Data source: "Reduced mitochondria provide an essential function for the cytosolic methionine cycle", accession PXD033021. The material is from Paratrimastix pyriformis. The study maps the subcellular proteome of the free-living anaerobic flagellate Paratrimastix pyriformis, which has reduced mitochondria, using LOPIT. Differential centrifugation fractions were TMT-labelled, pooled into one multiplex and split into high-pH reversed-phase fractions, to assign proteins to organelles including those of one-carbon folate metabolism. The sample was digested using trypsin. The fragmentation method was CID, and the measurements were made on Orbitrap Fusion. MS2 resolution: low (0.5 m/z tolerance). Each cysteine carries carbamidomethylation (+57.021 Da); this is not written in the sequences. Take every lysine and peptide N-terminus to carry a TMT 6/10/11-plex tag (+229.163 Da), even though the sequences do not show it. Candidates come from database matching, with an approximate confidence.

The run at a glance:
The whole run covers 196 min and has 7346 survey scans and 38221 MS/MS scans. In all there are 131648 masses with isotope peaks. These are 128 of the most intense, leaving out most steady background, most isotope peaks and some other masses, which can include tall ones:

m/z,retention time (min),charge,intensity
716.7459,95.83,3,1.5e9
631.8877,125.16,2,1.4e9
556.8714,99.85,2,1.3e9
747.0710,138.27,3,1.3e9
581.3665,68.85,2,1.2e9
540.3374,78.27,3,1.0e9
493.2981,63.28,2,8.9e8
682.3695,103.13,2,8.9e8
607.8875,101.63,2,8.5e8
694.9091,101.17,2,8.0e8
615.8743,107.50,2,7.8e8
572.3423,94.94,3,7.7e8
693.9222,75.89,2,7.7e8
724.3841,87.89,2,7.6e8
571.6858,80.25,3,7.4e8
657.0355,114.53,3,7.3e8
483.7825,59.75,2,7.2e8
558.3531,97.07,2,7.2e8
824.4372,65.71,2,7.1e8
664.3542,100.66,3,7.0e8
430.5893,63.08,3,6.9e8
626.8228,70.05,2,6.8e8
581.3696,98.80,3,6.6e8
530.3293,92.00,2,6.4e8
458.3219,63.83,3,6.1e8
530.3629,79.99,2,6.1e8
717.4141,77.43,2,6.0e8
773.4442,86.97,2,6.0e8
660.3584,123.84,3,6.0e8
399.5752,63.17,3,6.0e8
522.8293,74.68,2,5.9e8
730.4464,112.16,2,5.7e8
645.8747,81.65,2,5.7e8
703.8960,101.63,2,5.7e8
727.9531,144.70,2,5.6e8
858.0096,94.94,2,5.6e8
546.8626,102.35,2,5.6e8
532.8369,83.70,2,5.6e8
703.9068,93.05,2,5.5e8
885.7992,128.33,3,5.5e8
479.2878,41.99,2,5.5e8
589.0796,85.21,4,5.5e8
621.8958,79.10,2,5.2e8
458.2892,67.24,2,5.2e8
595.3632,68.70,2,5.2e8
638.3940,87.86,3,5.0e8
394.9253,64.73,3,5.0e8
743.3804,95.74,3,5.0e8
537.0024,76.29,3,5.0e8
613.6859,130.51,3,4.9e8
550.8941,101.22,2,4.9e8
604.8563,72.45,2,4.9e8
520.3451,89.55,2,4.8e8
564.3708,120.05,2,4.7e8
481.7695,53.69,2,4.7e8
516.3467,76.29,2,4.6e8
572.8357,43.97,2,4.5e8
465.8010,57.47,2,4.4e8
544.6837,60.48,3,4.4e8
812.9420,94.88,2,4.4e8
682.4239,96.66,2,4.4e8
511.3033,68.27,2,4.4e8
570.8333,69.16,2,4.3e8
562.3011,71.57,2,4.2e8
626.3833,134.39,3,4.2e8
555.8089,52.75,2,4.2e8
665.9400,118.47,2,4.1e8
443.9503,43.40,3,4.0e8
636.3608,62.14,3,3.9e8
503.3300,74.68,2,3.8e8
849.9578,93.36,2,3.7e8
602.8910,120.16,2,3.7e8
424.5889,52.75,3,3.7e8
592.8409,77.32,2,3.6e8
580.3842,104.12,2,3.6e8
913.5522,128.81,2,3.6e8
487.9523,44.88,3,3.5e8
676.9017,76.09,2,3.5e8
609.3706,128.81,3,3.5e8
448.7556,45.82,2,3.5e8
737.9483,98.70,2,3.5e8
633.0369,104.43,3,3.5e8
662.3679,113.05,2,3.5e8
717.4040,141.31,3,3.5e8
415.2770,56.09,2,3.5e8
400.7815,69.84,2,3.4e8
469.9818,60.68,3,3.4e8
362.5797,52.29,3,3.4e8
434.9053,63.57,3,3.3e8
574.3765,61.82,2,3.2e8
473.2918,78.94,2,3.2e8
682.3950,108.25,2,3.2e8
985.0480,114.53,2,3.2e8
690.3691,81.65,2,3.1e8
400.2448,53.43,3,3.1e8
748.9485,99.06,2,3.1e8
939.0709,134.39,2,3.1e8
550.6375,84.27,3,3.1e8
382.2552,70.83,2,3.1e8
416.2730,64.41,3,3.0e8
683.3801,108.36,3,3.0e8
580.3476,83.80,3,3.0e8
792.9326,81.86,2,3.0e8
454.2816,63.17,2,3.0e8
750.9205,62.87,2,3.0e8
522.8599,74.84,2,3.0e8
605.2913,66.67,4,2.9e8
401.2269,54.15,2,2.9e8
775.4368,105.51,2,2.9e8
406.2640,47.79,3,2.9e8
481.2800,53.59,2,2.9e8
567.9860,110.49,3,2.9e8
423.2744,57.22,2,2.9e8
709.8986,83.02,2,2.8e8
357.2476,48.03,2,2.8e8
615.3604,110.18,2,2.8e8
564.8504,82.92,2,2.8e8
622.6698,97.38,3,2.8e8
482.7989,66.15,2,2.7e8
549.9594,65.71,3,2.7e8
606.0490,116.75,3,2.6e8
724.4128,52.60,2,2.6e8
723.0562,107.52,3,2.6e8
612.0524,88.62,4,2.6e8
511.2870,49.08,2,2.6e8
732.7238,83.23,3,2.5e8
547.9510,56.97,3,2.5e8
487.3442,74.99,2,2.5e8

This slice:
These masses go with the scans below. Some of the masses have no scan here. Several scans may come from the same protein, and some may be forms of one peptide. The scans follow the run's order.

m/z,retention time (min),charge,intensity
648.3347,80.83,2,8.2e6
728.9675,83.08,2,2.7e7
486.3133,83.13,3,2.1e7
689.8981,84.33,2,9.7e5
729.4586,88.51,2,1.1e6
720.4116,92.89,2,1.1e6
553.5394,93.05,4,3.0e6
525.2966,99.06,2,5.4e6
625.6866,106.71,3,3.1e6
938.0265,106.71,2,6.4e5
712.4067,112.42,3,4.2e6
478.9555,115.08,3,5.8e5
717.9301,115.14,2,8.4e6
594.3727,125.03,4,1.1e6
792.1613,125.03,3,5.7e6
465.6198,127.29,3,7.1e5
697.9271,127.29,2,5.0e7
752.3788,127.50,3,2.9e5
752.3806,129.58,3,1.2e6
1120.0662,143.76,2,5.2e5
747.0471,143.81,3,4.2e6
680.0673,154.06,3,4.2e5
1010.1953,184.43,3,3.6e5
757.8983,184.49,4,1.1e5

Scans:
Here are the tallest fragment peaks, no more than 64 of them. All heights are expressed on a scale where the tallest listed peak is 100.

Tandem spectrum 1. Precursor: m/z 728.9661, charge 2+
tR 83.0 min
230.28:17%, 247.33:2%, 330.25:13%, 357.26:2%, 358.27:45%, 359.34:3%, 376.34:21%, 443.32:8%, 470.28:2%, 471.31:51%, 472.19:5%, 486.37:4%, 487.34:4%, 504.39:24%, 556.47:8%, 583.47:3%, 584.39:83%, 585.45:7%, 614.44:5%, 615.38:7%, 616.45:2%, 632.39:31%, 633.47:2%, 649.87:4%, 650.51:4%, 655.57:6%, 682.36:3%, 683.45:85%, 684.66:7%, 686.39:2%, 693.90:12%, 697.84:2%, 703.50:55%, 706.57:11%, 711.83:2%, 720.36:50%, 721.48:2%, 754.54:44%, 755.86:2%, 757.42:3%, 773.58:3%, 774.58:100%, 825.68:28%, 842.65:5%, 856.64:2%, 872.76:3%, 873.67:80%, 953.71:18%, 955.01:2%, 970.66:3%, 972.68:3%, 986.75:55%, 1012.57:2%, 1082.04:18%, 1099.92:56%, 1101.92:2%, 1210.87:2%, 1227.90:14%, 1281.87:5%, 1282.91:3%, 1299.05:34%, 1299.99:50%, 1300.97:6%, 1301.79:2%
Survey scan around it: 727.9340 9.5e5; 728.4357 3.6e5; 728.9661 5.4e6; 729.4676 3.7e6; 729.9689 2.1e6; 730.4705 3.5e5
Candidates, best first: {"QLLVAAQQK": 0.99}
Marked peaks: y1+ at 376.34, y2+ at 504.39, y3+ at 632.39, y4+ at 703.50, y5+ at 774.58, y6+ at 873.67, y7+ at 986.75, y8+ at 1099.92, b1+ at 358.27, b2+ at 471.31, b3+ at 584.39, b4+ at 683.45, b5+ at 754.54, b6+ at 825.68, b7+ at 953.71, y2-H2O+ at 486.37, y2-NH3+ at 487.34, y3-H2O+ at 614.44, y3-NH3+ at 615.38, y4-NH3+ at 686.39, y5-NH3+ at 757.42, y6-NH3+ at 856.64, a1+ at 330.25, a2+ at 443.32, a3+ at 556.47, a4+ at 655.57, parent-H2O++ at 720.36, b2+ isotope at 472.19, b3+ isotope at 585.45, y3-NH3+ isotope at 616.45, y3+ isotope at 633.47

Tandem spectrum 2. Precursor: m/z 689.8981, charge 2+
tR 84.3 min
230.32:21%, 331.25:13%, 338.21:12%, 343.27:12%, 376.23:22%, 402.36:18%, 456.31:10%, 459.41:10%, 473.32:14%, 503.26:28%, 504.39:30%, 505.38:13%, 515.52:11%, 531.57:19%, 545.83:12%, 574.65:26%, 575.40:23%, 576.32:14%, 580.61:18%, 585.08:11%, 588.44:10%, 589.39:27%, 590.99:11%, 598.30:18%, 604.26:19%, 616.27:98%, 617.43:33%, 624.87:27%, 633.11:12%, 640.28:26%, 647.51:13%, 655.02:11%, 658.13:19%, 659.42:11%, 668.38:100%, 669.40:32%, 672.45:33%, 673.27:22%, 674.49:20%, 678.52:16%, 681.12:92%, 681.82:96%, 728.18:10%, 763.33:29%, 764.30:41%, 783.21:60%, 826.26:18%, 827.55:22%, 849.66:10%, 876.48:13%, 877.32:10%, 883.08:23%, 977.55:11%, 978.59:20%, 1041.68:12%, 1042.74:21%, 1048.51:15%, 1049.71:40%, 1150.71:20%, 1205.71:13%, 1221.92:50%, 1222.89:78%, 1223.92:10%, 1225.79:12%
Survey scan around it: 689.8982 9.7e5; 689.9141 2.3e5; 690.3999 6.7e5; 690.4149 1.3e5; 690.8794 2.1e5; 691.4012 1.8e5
Candidates, best first: {"TATLPITNYR": 0.99}
Marked peaks: y2+ at 338.21, y6+ at 763.33, y7+ at 876.48, y8+ at 977.55, y9+ at 1048.51, b1+ at 331.25, b2+ at 402.36, b3+ at 503.26, b4+ at 616.27, b6+ at 826.26, b8+ at 1041.68, b4-H2O+ at 598.30, a4+ at 588.44, parent-H2O++ at 681.12, parent-NH3++ at 681.82, b4+ isotope at 617.43

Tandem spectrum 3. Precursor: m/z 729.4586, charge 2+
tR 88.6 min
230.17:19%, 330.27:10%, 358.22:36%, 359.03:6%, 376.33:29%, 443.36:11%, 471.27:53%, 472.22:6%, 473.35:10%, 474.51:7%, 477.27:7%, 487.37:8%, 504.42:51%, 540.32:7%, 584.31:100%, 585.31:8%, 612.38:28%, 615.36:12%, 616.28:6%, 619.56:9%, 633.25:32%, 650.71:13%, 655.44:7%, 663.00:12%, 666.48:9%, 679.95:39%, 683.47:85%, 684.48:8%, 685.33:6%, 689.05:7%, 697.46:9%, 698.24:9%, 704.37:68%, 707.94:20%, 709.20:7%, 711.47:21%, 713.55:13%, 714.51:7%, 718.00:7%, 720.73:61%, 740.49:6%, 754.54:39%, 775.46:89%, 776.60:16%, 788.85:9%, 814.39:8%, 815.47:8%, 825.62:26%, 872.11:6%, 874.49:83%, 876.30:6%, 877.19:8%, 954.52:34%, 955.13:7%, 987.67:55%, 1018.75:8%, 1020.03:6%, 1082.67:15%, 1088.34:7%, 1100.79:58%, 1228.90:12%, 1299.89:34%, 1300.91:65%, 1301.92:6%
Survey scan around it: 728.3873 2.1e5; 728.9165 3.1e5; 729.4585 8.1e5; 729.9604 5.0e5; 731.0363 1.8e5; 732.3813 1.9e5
Relative to scan 1, this peptide measures about 0.99 Da heavier. The peaks in common include that scan's b1+, b2+, b3+, b4+, b5+, b6+, y1+ and y2+.
Candidates, best first: {"QLLVAAQ[+0.9840]QK": 0.98}
Marked peaks: y1+ at 376.33, y2+ at 504.42, y3+ at 633.25, y4+ at 704.37, y5+ at 775.46, y6+ at 874.49, y7+ at 987.67, y8+ at 1100.79, b1+ at 358.22, b2+ at 471.27, b3+ at 584.31, b4+ at 683.47, b5+ at 754.54, b6+ at 825.62, b7+ at 954.52, b8+ at 1082.67, y2-NH3+ at 487.37, y3-H2O+ at 615.36, b4-NH3+ at 666.48, a1+ at 330.27, a2+ at 443.36, a4+ at 655.44, parent-H2O++ at 720.73, b1+ isotope at 359.03, b2+ isotope at 472.22, b3+ isotope at 585.31, b4+ isotope at 684.48, y5+ isotope at 776.60

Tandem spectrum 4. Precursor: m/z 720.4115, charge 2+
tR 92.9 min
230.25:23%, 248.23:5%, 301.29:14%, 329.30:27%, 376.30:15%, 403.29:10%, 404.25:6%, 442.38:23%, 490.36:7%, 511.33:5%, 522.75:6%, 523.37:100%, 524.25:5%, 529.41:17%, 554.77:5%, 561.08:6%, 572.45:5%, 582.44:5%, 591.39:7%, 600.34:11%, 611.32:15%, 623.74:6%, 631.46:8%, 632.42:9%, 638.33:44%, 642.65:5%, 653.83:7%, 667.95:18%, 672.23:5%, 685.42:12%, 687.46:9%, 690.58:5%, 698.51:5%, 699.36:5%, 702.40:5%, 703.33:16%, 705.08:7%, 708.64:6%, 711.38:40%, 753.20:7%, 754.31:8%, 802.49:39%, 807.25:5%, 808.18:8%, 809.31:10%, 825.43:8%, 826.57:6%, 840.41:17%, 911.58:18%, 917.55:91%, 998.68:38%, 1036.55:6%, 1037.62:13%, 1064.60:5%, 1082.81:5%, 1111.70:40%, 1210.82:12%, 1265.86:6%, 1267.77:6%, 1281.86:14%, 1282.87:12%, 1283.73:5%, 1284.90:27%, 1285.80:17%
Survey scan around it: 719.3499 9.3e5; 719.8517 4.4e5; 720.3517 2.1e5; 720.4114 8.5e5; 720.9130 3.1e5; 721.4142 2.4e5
Candidates, best first: {"VLSASDDFK": 0.99}
Marked peaks: y1+ at 376.30, y2+ at 523.37, y3+ at 638.33, y5+ at 840.41, y6+ at 911.58, y7+ at 998.68, y8+ at 1111.70, b1+ at 329.30, b2+ at 442.38, b3+ at 529.41, b4+ at 600.34, b5+ at 687.46, b6+ at 802.49, b7+ at 917.55, b8+ at 1064.60, b3-H2O+ at 511.33, b4-H2O+ at 582.44, a1+ at 301.29, a4+ at 572.45, a8+ at 1036.55, parent-H2O++ at 711.38, y2+ isotope at 524.25

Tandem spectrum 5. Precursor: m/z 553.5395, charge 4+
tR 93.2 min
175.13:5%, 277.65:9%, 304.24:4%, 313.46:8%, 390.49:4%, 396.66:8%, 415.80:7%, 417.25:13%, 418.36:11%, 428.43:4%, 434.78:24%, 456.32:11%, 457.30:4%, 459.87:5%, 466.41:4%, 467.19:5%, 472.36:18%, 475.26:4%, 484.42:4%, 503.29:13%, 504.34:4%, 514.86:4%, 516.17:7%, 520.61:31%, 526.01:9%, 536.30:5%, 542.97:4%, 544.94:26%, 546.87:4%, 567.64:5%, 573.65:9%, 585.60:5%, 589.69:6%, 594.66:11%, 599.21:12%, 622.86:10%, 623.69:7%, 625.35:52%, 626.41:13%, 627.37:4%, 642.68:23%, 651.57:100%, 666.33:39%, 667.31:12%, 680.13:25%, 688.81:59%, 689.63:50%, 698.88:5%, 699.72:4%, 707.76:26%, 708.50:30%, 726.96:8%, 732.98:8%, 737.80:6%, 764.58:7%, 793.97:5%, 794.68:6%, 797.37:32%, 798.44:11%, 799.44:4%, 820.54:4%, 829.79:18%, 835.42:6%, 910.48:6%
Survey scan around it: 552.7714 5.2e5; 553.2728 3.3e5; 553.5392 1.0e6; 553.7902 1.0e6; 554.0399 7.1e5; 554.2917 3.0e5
Candidates, best first: {"LCYMIGGHTNPIAHLER": 0.99}
Marked peaks: y1+ at 175.13, y2+ at 304.24, y3+ at 417.25, y4++ at 277.65, y5+ at 625.35, y5++ at 313.46, y7+ at 835.42, y9++ at 526.01, y10++ at 594.66, y10+++ at 396.66, y12++ at 651.57, y12+++ at 434.78, y13++ at 707.76, y13+++ at 472.36, b2+ at 503.29, b3+ at 666.33, b4+ at 797.37, b5+ at 910.48, b10++ at 688.81, b12++ at 793.97, b13++ at 829.79, b14+++ at 599.21, y4-H2O+ at 536.30, y11++ or b9-H2O++ at 622.86, b2+ isotope at 504.34, y5+ isotope at 626.41, b3+ isotope at 667.31, b4+ isotope at 798.44

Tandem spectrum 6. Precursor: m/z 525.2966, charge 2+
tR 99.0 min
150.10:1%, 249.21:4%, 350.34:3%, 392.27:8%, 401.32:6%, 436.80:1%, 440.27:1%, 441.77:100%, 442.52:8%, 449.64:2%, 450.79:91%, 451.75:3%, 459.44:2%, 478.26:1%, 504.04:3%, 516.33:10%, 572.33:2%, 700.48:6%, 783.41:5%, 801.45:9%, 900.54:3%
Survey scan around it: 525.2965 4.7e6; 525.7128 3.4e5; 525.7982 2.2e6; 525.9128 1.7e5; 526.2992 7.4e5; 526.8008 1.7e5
Candidates, best first: {"SAALGATVM": 0.90}
Marked peaks: y1+ at 150.10, y2+ at 249.21, y3+ at 350.34, y5+ at 478.26, b4+ at 572.33, b6+ at 700.48, b7+ at 801.45, b8+ at 900.54, b7-H2O+ at 783.41, parent-H2O++ at 516.33

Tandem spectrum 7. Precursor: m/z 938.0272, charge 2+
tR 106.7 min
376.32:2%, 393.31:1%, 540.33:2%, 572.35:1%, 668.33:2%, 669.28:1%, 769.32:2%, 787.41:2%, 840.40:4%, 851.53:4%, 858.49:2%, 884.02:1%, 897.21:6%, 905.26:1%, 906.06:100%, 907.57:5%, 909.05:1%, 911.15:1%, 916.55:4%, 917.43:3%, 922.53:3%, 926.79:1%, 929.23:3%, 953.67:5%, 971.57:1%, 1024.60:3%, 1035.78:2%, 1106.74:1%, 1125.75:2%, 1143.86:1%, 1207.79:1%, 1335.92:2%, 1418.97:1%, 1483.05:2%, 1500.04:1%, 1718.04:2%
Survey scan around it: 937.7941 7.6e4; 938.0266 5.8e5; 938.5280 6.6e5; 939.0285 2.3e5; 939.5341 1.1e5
Candidates, best first: {"YFQTALATNM[+15.9949]IK": 0.99}
Marked peaks: y1+ at 376.32, y5+ at 851.53, y6+ at 922.53, b3+ at 668.33, b5+ at 840.40, b6+ at 953.67, b7+ at 1024.60, b8+ at 1125.75, parent-H2O++ at 929.23, b3+ isotope at 669.28

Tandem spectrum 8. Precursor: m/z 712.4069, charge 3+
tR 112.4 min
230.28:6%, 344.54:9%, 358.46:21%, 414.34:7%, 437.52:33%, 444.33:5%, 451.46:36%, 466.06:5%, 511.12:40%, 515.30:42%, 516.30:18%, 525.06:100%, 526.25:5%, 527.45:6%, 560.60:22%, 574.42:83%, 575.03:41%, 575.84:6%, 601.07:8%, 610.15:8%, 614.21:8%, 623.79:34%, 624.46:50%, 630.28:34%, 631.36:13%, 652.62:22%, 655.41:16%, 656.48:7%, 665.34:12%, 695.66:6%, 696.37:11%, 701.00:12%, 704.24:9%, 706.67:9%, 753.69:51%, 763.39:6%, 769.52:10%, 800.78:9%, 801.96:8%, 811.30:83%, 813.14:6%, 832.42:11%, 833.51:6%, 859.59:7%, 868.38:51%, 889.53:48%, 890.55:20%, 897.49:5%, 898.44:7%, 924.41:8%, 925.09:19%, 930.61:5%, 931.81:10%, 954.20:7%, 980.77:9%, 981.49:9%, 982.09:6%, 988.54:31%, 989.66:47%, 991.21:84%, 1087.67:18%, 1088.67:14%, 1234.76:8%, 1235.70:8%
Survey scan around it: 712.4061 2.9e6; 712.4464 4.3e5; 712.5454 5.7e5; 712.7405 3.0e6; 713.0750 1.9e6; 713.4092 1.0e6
Candidates, best first: {"KQWFVVGSDDNILR": 0.99}
Marked peaks: y4+ at 515.30, y5+ at 630.28, y7+ at 832.42, y8+ at 889.53, y9+ at 988.54, y10+ at 1087.67, y11+ at 1234.76, b2++ at 358.46, b3++ at 451.46, b4++ at 525.06, b5++ at 574.42, b6++ at 623.79, b7++ at 652.62, b8++ at 696.37, b9++ at 753.69, b10++ at 811.30, b11++ at 868.38, b12++ at 924.41, b13++ at 981.49, parent-H2O+++ at 706.67, y4+ isotope at 516.30, y5+ isotope at 631.36, y7+ isotope at 833.51, y8+ isotope at 890.55, y10+ isotope at 1088.67

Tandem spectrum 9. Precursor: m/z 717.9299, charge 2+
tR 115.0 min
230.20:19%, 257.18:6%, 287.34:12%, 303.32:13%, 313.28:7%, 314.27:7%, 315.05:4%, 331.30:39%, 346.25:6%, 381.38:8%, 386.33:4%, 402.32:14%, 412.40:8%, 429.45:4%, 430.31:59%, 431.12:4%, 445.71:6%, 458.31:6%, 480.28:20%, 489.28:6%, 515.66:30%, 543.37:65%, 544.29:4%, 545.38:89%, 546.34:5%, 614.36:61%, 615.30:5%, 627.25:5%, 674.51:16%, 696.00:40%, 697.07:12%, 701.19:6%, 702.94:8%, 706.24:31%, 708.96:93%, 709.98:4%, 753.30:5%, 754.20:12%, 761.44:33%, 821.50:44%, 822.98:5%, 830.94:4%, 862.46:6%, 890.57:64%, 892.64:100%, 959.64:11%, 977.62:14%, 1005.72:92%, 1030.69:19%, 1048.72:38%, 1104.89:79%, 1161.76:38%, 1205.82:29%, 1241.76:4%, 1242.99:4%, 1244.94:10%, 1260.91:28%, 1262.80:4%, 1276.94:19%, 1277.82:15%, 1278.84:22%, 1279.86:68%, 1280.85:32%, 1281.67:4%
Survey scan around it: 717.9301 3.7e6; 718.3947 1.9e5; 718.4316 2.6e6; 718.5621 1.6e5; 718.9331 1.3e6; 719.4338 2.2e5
Candidates, best first: {"TVIAFESAIVR": 0.99}
Marked peaks: y4+ at 458.31, y5+ at 545.38, y6+ at 674.51, y7+ at 821.50, y8+ at 892.64, y9+ at 1005.72, y10+ at 1104.89, b1+ at 331.30, b2+ at 430.31, b3+ at 543.37, b4+ at 614.36, b5+ at 761.44, b6+ at 890.57, b7+ at 977.62, b8+ at 1048.72, b9+ at 1161.76, b10+ at 1260.91, y2-NH3+ at 257.18, b2-H2O+ at 412.40, b7-H2O+ at 959.64, b8-H2O+ at 1030.69, a1+ at 303.32, a2+ at 402.32, a3+ at 515.66, parent-H2O++ at 708.96, b2+ isotope at 431.12, b3+ isotope at 544.29, y5+ isotope at 546.34, b4+ isotope at 615.30

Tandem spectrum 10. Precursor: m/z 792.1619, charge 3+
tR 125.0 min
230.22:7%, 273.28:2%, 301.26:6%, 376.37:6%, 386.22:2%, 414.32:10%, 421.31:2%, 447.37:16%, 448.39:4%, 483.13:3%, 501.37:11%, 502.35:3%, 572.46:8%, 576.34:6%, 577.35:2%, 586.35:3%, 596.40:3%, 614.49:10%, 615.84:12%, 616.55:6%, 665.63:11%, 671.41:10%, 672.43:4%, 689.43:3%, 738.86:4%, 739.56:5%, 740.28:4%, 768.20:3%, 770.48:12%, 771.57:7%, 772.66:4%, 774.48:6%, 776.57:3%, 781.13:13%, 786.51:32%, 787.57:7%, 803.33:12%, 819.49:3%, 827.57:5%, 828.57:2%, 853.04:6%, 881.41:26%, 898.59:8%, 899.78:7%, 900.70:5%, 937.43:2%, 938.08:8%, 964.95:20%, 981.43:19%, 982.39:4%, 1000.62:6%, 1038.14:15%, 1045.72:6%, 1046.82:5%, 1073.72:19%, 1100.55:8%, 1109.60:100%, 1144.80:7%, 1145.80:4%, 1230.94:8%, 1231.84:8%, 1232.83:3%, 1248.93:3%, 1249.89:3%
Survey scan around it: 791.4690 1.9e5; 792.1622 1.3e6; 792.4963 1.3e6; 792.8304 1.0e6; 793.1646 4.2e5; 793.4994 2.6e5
Candidates, best first: {"ALSLGVGAFVSKPLEAK": 0.99}
Marked peaks: y1+ at 376.37, y2+ at 447.37, y3+ at 576.34, y4+ at 689.43, y5+ at 786.51, y6++ at 572.46, y7+ at 1230.94, y7++ at 615.84, y8++ at 665.63, y10++ at 774.48, y11++ at 803.33, y13++ at 881.41, y15++ at 981.43, b1+ at 301.26, b2+ at 414.32, b3+ at 501.37, b4+ at 614.49, b5+ at 671.41, b6+ at 770.48, b7+ at 827.57, b8+ at 898.59, b9+ at 1045.72, b10+ at 1144.80, b11+ at 1231.84, b15++ at 964.95, b4-H2O+ at 596.40, a1+ at 273.28, y2+ isotope at 448.39, b3+ isotope at 502.35, y3+ isotope at 577.35, b6+ isotope at 771.57, y5+ isotope at 787.57, b7+ isotope at 828.57, b10+ isotope at 1145.80, b11+ isotope at 1232.83

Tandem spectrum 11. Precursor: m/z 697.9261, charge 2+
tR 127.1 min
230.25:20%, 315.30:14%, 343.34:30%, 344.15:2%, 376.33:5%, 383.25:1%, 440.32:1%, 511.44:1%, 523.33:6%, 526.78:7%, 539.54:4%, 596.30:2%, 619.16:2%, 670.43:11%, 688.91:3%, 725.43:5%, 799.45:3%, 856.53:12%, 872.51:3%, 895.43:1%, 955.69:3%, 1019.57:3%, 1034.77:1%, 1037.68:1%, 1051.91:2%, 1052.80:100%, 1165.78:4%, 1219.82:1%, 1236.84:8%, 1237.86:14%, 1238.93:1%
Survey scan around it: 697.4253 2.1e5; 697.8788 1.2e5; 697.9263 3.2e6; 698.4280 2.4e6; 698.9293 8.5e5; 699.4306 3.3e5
Candidates, best first: {"LPVGEFFK": 0.99}
Marked peaks: y1+ at 376.33, y2+ at 523.33, y3+ at 670.43, y4+ at 799.45, y5+ at 856.53, y6+ at 955.69, y7+ at 1052.80, y7++ at 526.78, b1+ at 343.34, b2+ at 440.32, b3+ at 539.54, b5+ at 725.43, b6+ at 872.51, b7+ at 1019.57, a1+ at 315.30, a3+ at 511.44, parent-H2O++ at 688.91

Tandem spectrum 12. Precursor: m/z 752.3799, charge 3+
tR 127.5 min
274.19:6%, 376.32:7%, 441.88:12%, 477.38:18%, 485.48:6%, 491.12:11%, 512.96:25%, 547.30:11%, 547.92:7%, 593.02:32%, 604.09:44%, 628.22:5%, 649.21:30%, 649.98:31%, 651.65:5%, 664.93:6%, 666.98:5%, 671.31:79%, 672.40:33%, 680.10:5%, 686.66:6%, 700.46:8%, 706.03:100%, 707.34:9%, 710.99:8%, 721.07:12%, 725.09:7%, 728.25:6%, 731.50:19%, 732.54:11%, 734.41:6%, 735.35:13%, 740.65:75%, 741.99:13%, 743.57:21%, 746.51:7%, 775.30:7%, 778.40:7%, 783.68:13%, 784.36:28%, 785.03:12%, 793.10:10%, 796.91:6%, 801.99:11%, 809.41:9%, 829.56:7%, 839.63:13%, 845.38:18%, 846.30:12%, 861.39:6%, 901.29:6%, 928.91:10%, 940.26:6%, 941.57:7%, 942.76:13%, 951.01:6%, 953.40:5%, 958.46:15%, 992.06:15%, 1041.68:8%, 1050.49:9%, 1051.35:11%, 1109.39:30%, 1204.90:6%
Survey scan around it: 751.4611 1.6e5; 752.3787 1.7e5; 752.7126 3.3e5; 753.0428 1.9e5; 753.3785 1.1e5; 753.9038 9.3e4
Candidates, best first: {"MFAGVM[+15.9949]AACLLSSPGNEVR": 0.60, "M[+15.9949]FAGVMAACLLSSPGNEVR": 0.30}
Marked peaks (top candidate): y2+ at 274.19, y6+ at 671.31, y8+ at 845.38, y9+ at 958.46, y12++ at 651.65, b5+ at 735.35, b6++ at 441.88, b7+ at 953.40, b7++ at 477.38, b8++ at 512.96, b9++ at 593.02, b10++ at 649.21, b11++ at 706.03, b13++ at 793.10, b12-H2O++ at 740.65, a5+ at 707.34, parent-H2O+++ at 746.51, y6+ isotope at 672.40, y8+ isotope at 846.30

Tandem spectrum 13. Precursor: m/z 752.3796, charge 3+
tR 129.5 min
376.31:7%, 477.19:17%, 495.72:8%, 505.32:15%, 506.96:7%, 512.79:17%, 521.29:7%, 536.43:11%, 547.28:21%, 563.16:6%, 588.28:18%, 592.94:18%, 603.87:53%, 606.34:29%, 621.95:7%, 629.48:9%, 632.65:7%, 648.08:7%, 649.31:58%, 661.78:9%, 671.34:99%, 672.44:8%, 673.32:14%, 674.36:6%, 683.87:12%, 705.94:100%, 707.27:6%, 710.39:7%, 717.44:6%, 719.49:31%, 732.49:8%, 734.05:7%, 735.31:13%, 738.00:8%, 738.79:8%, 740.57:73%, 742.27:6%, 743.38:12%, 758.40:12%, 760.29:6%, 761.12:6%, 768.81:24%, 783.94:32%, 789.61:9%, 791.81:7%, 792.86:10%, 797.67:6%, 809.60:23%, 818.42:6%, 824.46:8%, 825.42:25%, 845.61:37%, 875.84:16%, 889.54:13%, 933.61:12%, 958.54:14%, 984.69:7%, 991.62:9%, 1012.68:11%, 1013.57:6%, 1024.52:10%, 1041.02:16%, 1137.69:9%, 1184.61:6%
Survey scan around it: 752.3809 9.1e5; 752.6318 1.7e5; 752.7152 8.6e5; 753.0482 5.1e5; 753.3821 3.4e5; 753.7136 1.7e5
Candidates, best first: {"MFAGVM[+15.9949]AACLLSSPGNEVR": 0.75, "M[+15.9949]FAGVMAACLLSSPGNEVR": 0.10}
Marked peaks (top candidate): y6+ at 671.34, y7+ at 758.40, y8+ at 845.61, y9+ at 958.54, y10++ at 536.43, b5+ at 735.31, b8+ at 1024.52, b9+ at 1184.61, b9++ at 592.94, b10++ at 649.31, b11++ at 705.94, b13++ at 792.86, b17++ at 991.62, b18++ at 1041.02, b5-H2O+ at 717.44, b12-H2O++ at 740.57, b13-H2O++ at 783.94, y6+ isotope at 672.44

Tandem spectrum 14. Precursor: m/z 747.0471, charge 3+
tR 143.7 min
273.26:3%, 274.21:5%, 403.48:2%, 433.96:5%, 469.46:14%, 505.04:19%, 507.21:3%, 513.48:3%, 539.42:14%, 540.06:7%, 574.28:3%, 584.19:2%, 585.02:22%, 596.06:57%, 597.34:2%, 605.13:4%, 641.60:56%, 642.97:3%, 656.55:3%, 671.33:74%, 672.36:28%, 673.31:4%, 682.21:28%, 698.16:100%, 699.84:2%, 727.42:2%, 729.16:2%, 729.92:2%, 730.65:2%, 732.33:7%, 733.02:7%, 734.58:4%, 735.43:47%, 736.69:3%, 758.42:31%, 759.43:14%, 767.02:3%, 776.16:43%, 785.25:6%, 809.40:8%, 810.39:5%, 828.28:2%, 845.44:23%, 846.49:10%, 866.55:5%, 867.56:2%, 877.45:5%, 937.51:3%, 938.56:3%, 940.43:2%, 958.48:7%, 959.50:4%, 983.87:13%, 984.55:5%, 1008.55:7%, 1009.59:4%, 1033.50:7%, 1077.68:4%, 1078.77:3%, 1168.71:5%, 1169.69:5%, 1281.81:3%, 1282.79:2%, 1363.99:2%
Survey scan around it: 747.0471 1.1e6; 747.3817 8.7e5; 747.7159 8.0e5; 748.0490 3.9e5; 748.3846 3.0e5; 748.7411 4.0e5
Candidates, best first: {"MFAGVMAACLLSSPGNEVR": 0.99}
Marked peaks: y2+ at 274.21, y5+ at 574.28, y6+ at 671.33, y7+ at 758.42, y8+ at 845.44, y9+ at 958.48, b5+ at 735.43, b7+ at 937.51, b7++ at 469.46, b8+ at 1008.55, b8++ at 505.04, b9+ at 1168.71, b9++ at 585.02, b10++ at 641.60, b11++ at 698.16, b17++ at 983.87, b13-H2O++ at 776.16, y6+ isotope at 672.36, y7+ isotope at 759.43, y8+ isotope at 846.49, y9+ isotope at 959.50, b8+ isotope at 1009.59

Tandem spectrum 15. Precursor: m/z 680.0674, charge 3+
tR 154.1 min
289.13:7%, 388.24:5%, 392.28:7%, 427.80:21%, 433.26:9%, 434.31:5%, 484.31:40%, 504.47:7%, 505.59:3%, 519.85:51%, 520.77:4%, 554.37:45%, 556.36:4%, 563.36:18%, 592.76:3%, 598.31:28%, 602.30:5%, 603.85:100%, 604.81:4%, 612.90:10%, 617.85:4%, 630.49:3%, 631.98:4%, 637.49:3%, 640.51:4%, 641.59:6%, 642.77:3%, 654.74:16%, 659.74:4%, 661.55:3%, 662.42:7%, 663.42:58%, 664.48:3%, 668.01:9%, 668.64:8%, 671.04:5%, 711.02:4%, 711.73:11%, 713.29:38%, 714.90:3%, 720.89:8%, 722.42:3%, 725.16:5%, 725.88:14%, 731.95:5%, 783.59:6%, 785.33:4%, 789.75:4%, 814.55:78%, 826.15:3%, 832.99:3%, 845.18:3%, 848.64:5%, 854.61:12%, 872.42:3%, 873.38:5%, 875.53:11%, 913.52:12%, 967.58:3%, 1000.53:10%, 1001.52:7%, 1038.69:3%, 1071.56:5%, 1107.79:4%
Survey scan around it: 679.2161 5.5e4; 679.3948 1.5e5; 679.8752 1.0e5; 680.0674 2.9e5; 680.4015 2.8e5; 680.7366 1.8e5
Candidates, best first: {"VGAVVGAALASVTDPIVNR": 0.99}
Marked peaks: y2+ at 289.13, y3+ at 388.24, y5+ at 598.31, y6+ at 713.29, y7+ at 814.55, y8+ at 913.52, y9+ at 1000.53, y10+ at 1071.56, b4+ at 556.36, b7+ at 783.59, b8+ at 854.61, b8++ at 427.80, b9+ at 967.58, b9++ at 484.31, b10+ at 1038.69, b10++ at 519.85, b11++ at 563.36, b12++ at 612.90, b13++ at 663.42, b14++ at 720.89, b17++ at 875.53, b5-H2O+ at 637.49, b11-H2O++ at 554.37, b12-H2O++ at 603.85, y9+ isotope at 1001.52

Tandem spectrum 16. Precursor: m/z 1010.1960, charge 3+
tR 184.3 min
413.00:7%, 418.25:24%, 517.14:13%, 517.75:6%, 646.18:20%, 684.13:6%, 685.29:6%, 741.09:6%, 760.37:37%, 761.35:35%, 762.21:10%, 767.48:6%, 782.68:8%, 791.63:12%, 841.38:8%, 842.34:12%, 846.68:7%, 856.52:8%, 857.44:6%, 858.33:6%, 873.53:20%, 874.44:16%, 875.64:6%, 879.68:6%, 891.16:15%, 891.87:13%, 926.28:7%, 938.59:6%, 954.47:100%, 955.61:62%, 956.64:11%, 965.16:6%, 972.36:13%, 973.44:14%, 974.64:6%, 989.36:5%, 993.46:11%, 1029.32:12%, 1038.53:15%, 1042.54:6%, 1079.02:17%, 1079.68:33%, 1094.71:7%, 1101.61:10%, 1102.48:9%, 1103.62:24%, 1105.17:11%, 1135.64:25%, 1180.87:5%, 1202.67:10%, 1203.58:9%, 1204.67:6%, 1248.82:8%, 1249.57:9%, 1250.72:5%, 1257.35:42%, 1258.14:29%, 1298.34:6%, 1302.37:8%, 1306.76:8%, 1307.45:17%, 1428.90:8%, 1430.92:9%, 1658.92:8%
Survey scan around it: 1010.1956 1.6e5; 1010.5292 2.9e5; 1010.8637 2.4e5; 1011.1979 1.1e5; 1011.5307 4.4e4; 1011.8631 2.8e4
Candidates, best first: {"ALELGGAIPEEGITEAFEVLNEVNER": 0.90}
Marked peaks: y3+ at 418.25, y4+ at 517.14, y5+ at 646.18, y6+ at 760.37, y7+ at 873.53, y8+ at 972.36, y9+ at 1101.61, y17++ at 989.36, y19++ at 1094.71, b7+ at 841.38, b8+ at 954.47, b16++ at 891.16, b19++ at 1079.02, b8+ isotope at 955.61

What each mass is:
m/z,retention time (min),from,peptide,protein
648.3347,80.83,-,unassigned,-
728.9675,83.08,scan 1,QLLVAAQQK,Membrane carrier 4 (M4QWA2)
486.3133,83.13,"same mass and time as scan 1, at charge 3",QLLVAAQQK,Membrane carrier 4 (M4QWA2)
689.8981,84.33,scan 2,TATLPITNYR,Membrane carrier 4 (M4QWA2)
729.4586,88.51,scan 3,QLLVAAQ[+0.9840]QK,Membrane carrier 4 (M4QWA2)
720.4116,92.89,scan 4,VLSASDDFK,Coatomer subunit beta' (A0ABQ9YMM1)
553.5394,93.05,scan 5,LCYMIGGHTNPIAHLER,Coatomer subunit beta' (A0ABQ9YMM1)
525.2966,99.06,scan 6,SAALGATVM,Membrane carrier 4 (M4QWA2)
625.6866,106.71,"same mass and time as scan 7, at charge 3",YFQTALATNM[+15.9949]IK,Membrane carrier 4 (M4QWA2)
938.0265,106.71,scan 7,YFQTALATNM[+15.9949]IK,Membrane carrier 4 (M4QWA2)
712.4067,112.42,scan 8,KQWFVVGSDDNILR,Coatomer subunit beta' (A0ABQ9YMM1)
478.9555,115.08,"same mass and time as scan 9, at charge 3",TVIAFESAIVR,Coatomer subunit beta' (A0ABQ9YMM1)
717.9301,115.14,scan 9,TVIAFESAIVR,Coatomer subunit beta' (A0ABQ9YMM1)
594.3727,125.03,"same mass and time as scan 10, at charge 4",ALSLGVGAFVSKPLEAK,Membrane carrier 4 (M4QWA2)
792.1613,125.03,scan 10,ALSLGVGAFVSKPLEAK,Membrane carrier 4 (M4QWA2)
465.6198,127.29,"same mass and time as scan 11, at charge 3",LPVGEFFK,Membrane carrier 4 (M4QWA2)
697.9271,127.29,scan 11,LPVGEFFK,Membrane carrier 4 (M4QWA2)
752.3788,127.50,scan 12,MFAGVM[+15.9949]AACLLSSPGNEVR (site uncertain),Membrane carrier 4 (M4QWA2)
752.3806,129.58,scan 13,MFAGVM[+15.9949]AACLLSSPGNEVR (site uncertain),Membrane carrier 4 (M4QWA2)
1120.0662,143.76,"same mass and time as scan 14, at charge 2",MFAGVMAACLLSSPGNEVR,Membrane carrier 4 (M4QWA2)
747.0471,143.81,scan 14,MFAGVMAACLLSSPGNEVR,Membrane carrier 4 (M4QWA2)
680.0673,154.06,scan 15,VGAVVGAALASVTDPIVNR,Membrane carrier 4 (M4QWA2)
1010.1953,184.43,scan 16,ALELGGAIPEEGITEAFEVLNEVNER,Coatomer subunit beta' (A0ABQ9YMM1)
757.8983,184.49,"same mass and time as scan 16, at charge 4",ALELGGAIPEEGITEAFEVLNEVNER,Coatomer subunit beta' (A0ABQ9YMM1)

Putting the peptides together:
- Scans 1, 2, 3, 6, 7, 10, 11, 12, 13, 14 and 15: 8 peptides of Membrane carrier 4 (PAPYR_9238, M4QWA2). These scans cover residues 36-54, 77-88, 119-128, 182-200, 211-218, 225-250 and 253-261 of its 268 residues.
- Scans 4, 5, 8, 9 and 16: 5 peptides of Coatomer subunit beta' (PAPYR_10407, A0ABQ9YMM1). These scans cover residues 21-34, 66-74, 540-565, 726-742 and 770-780 of its 837 residues.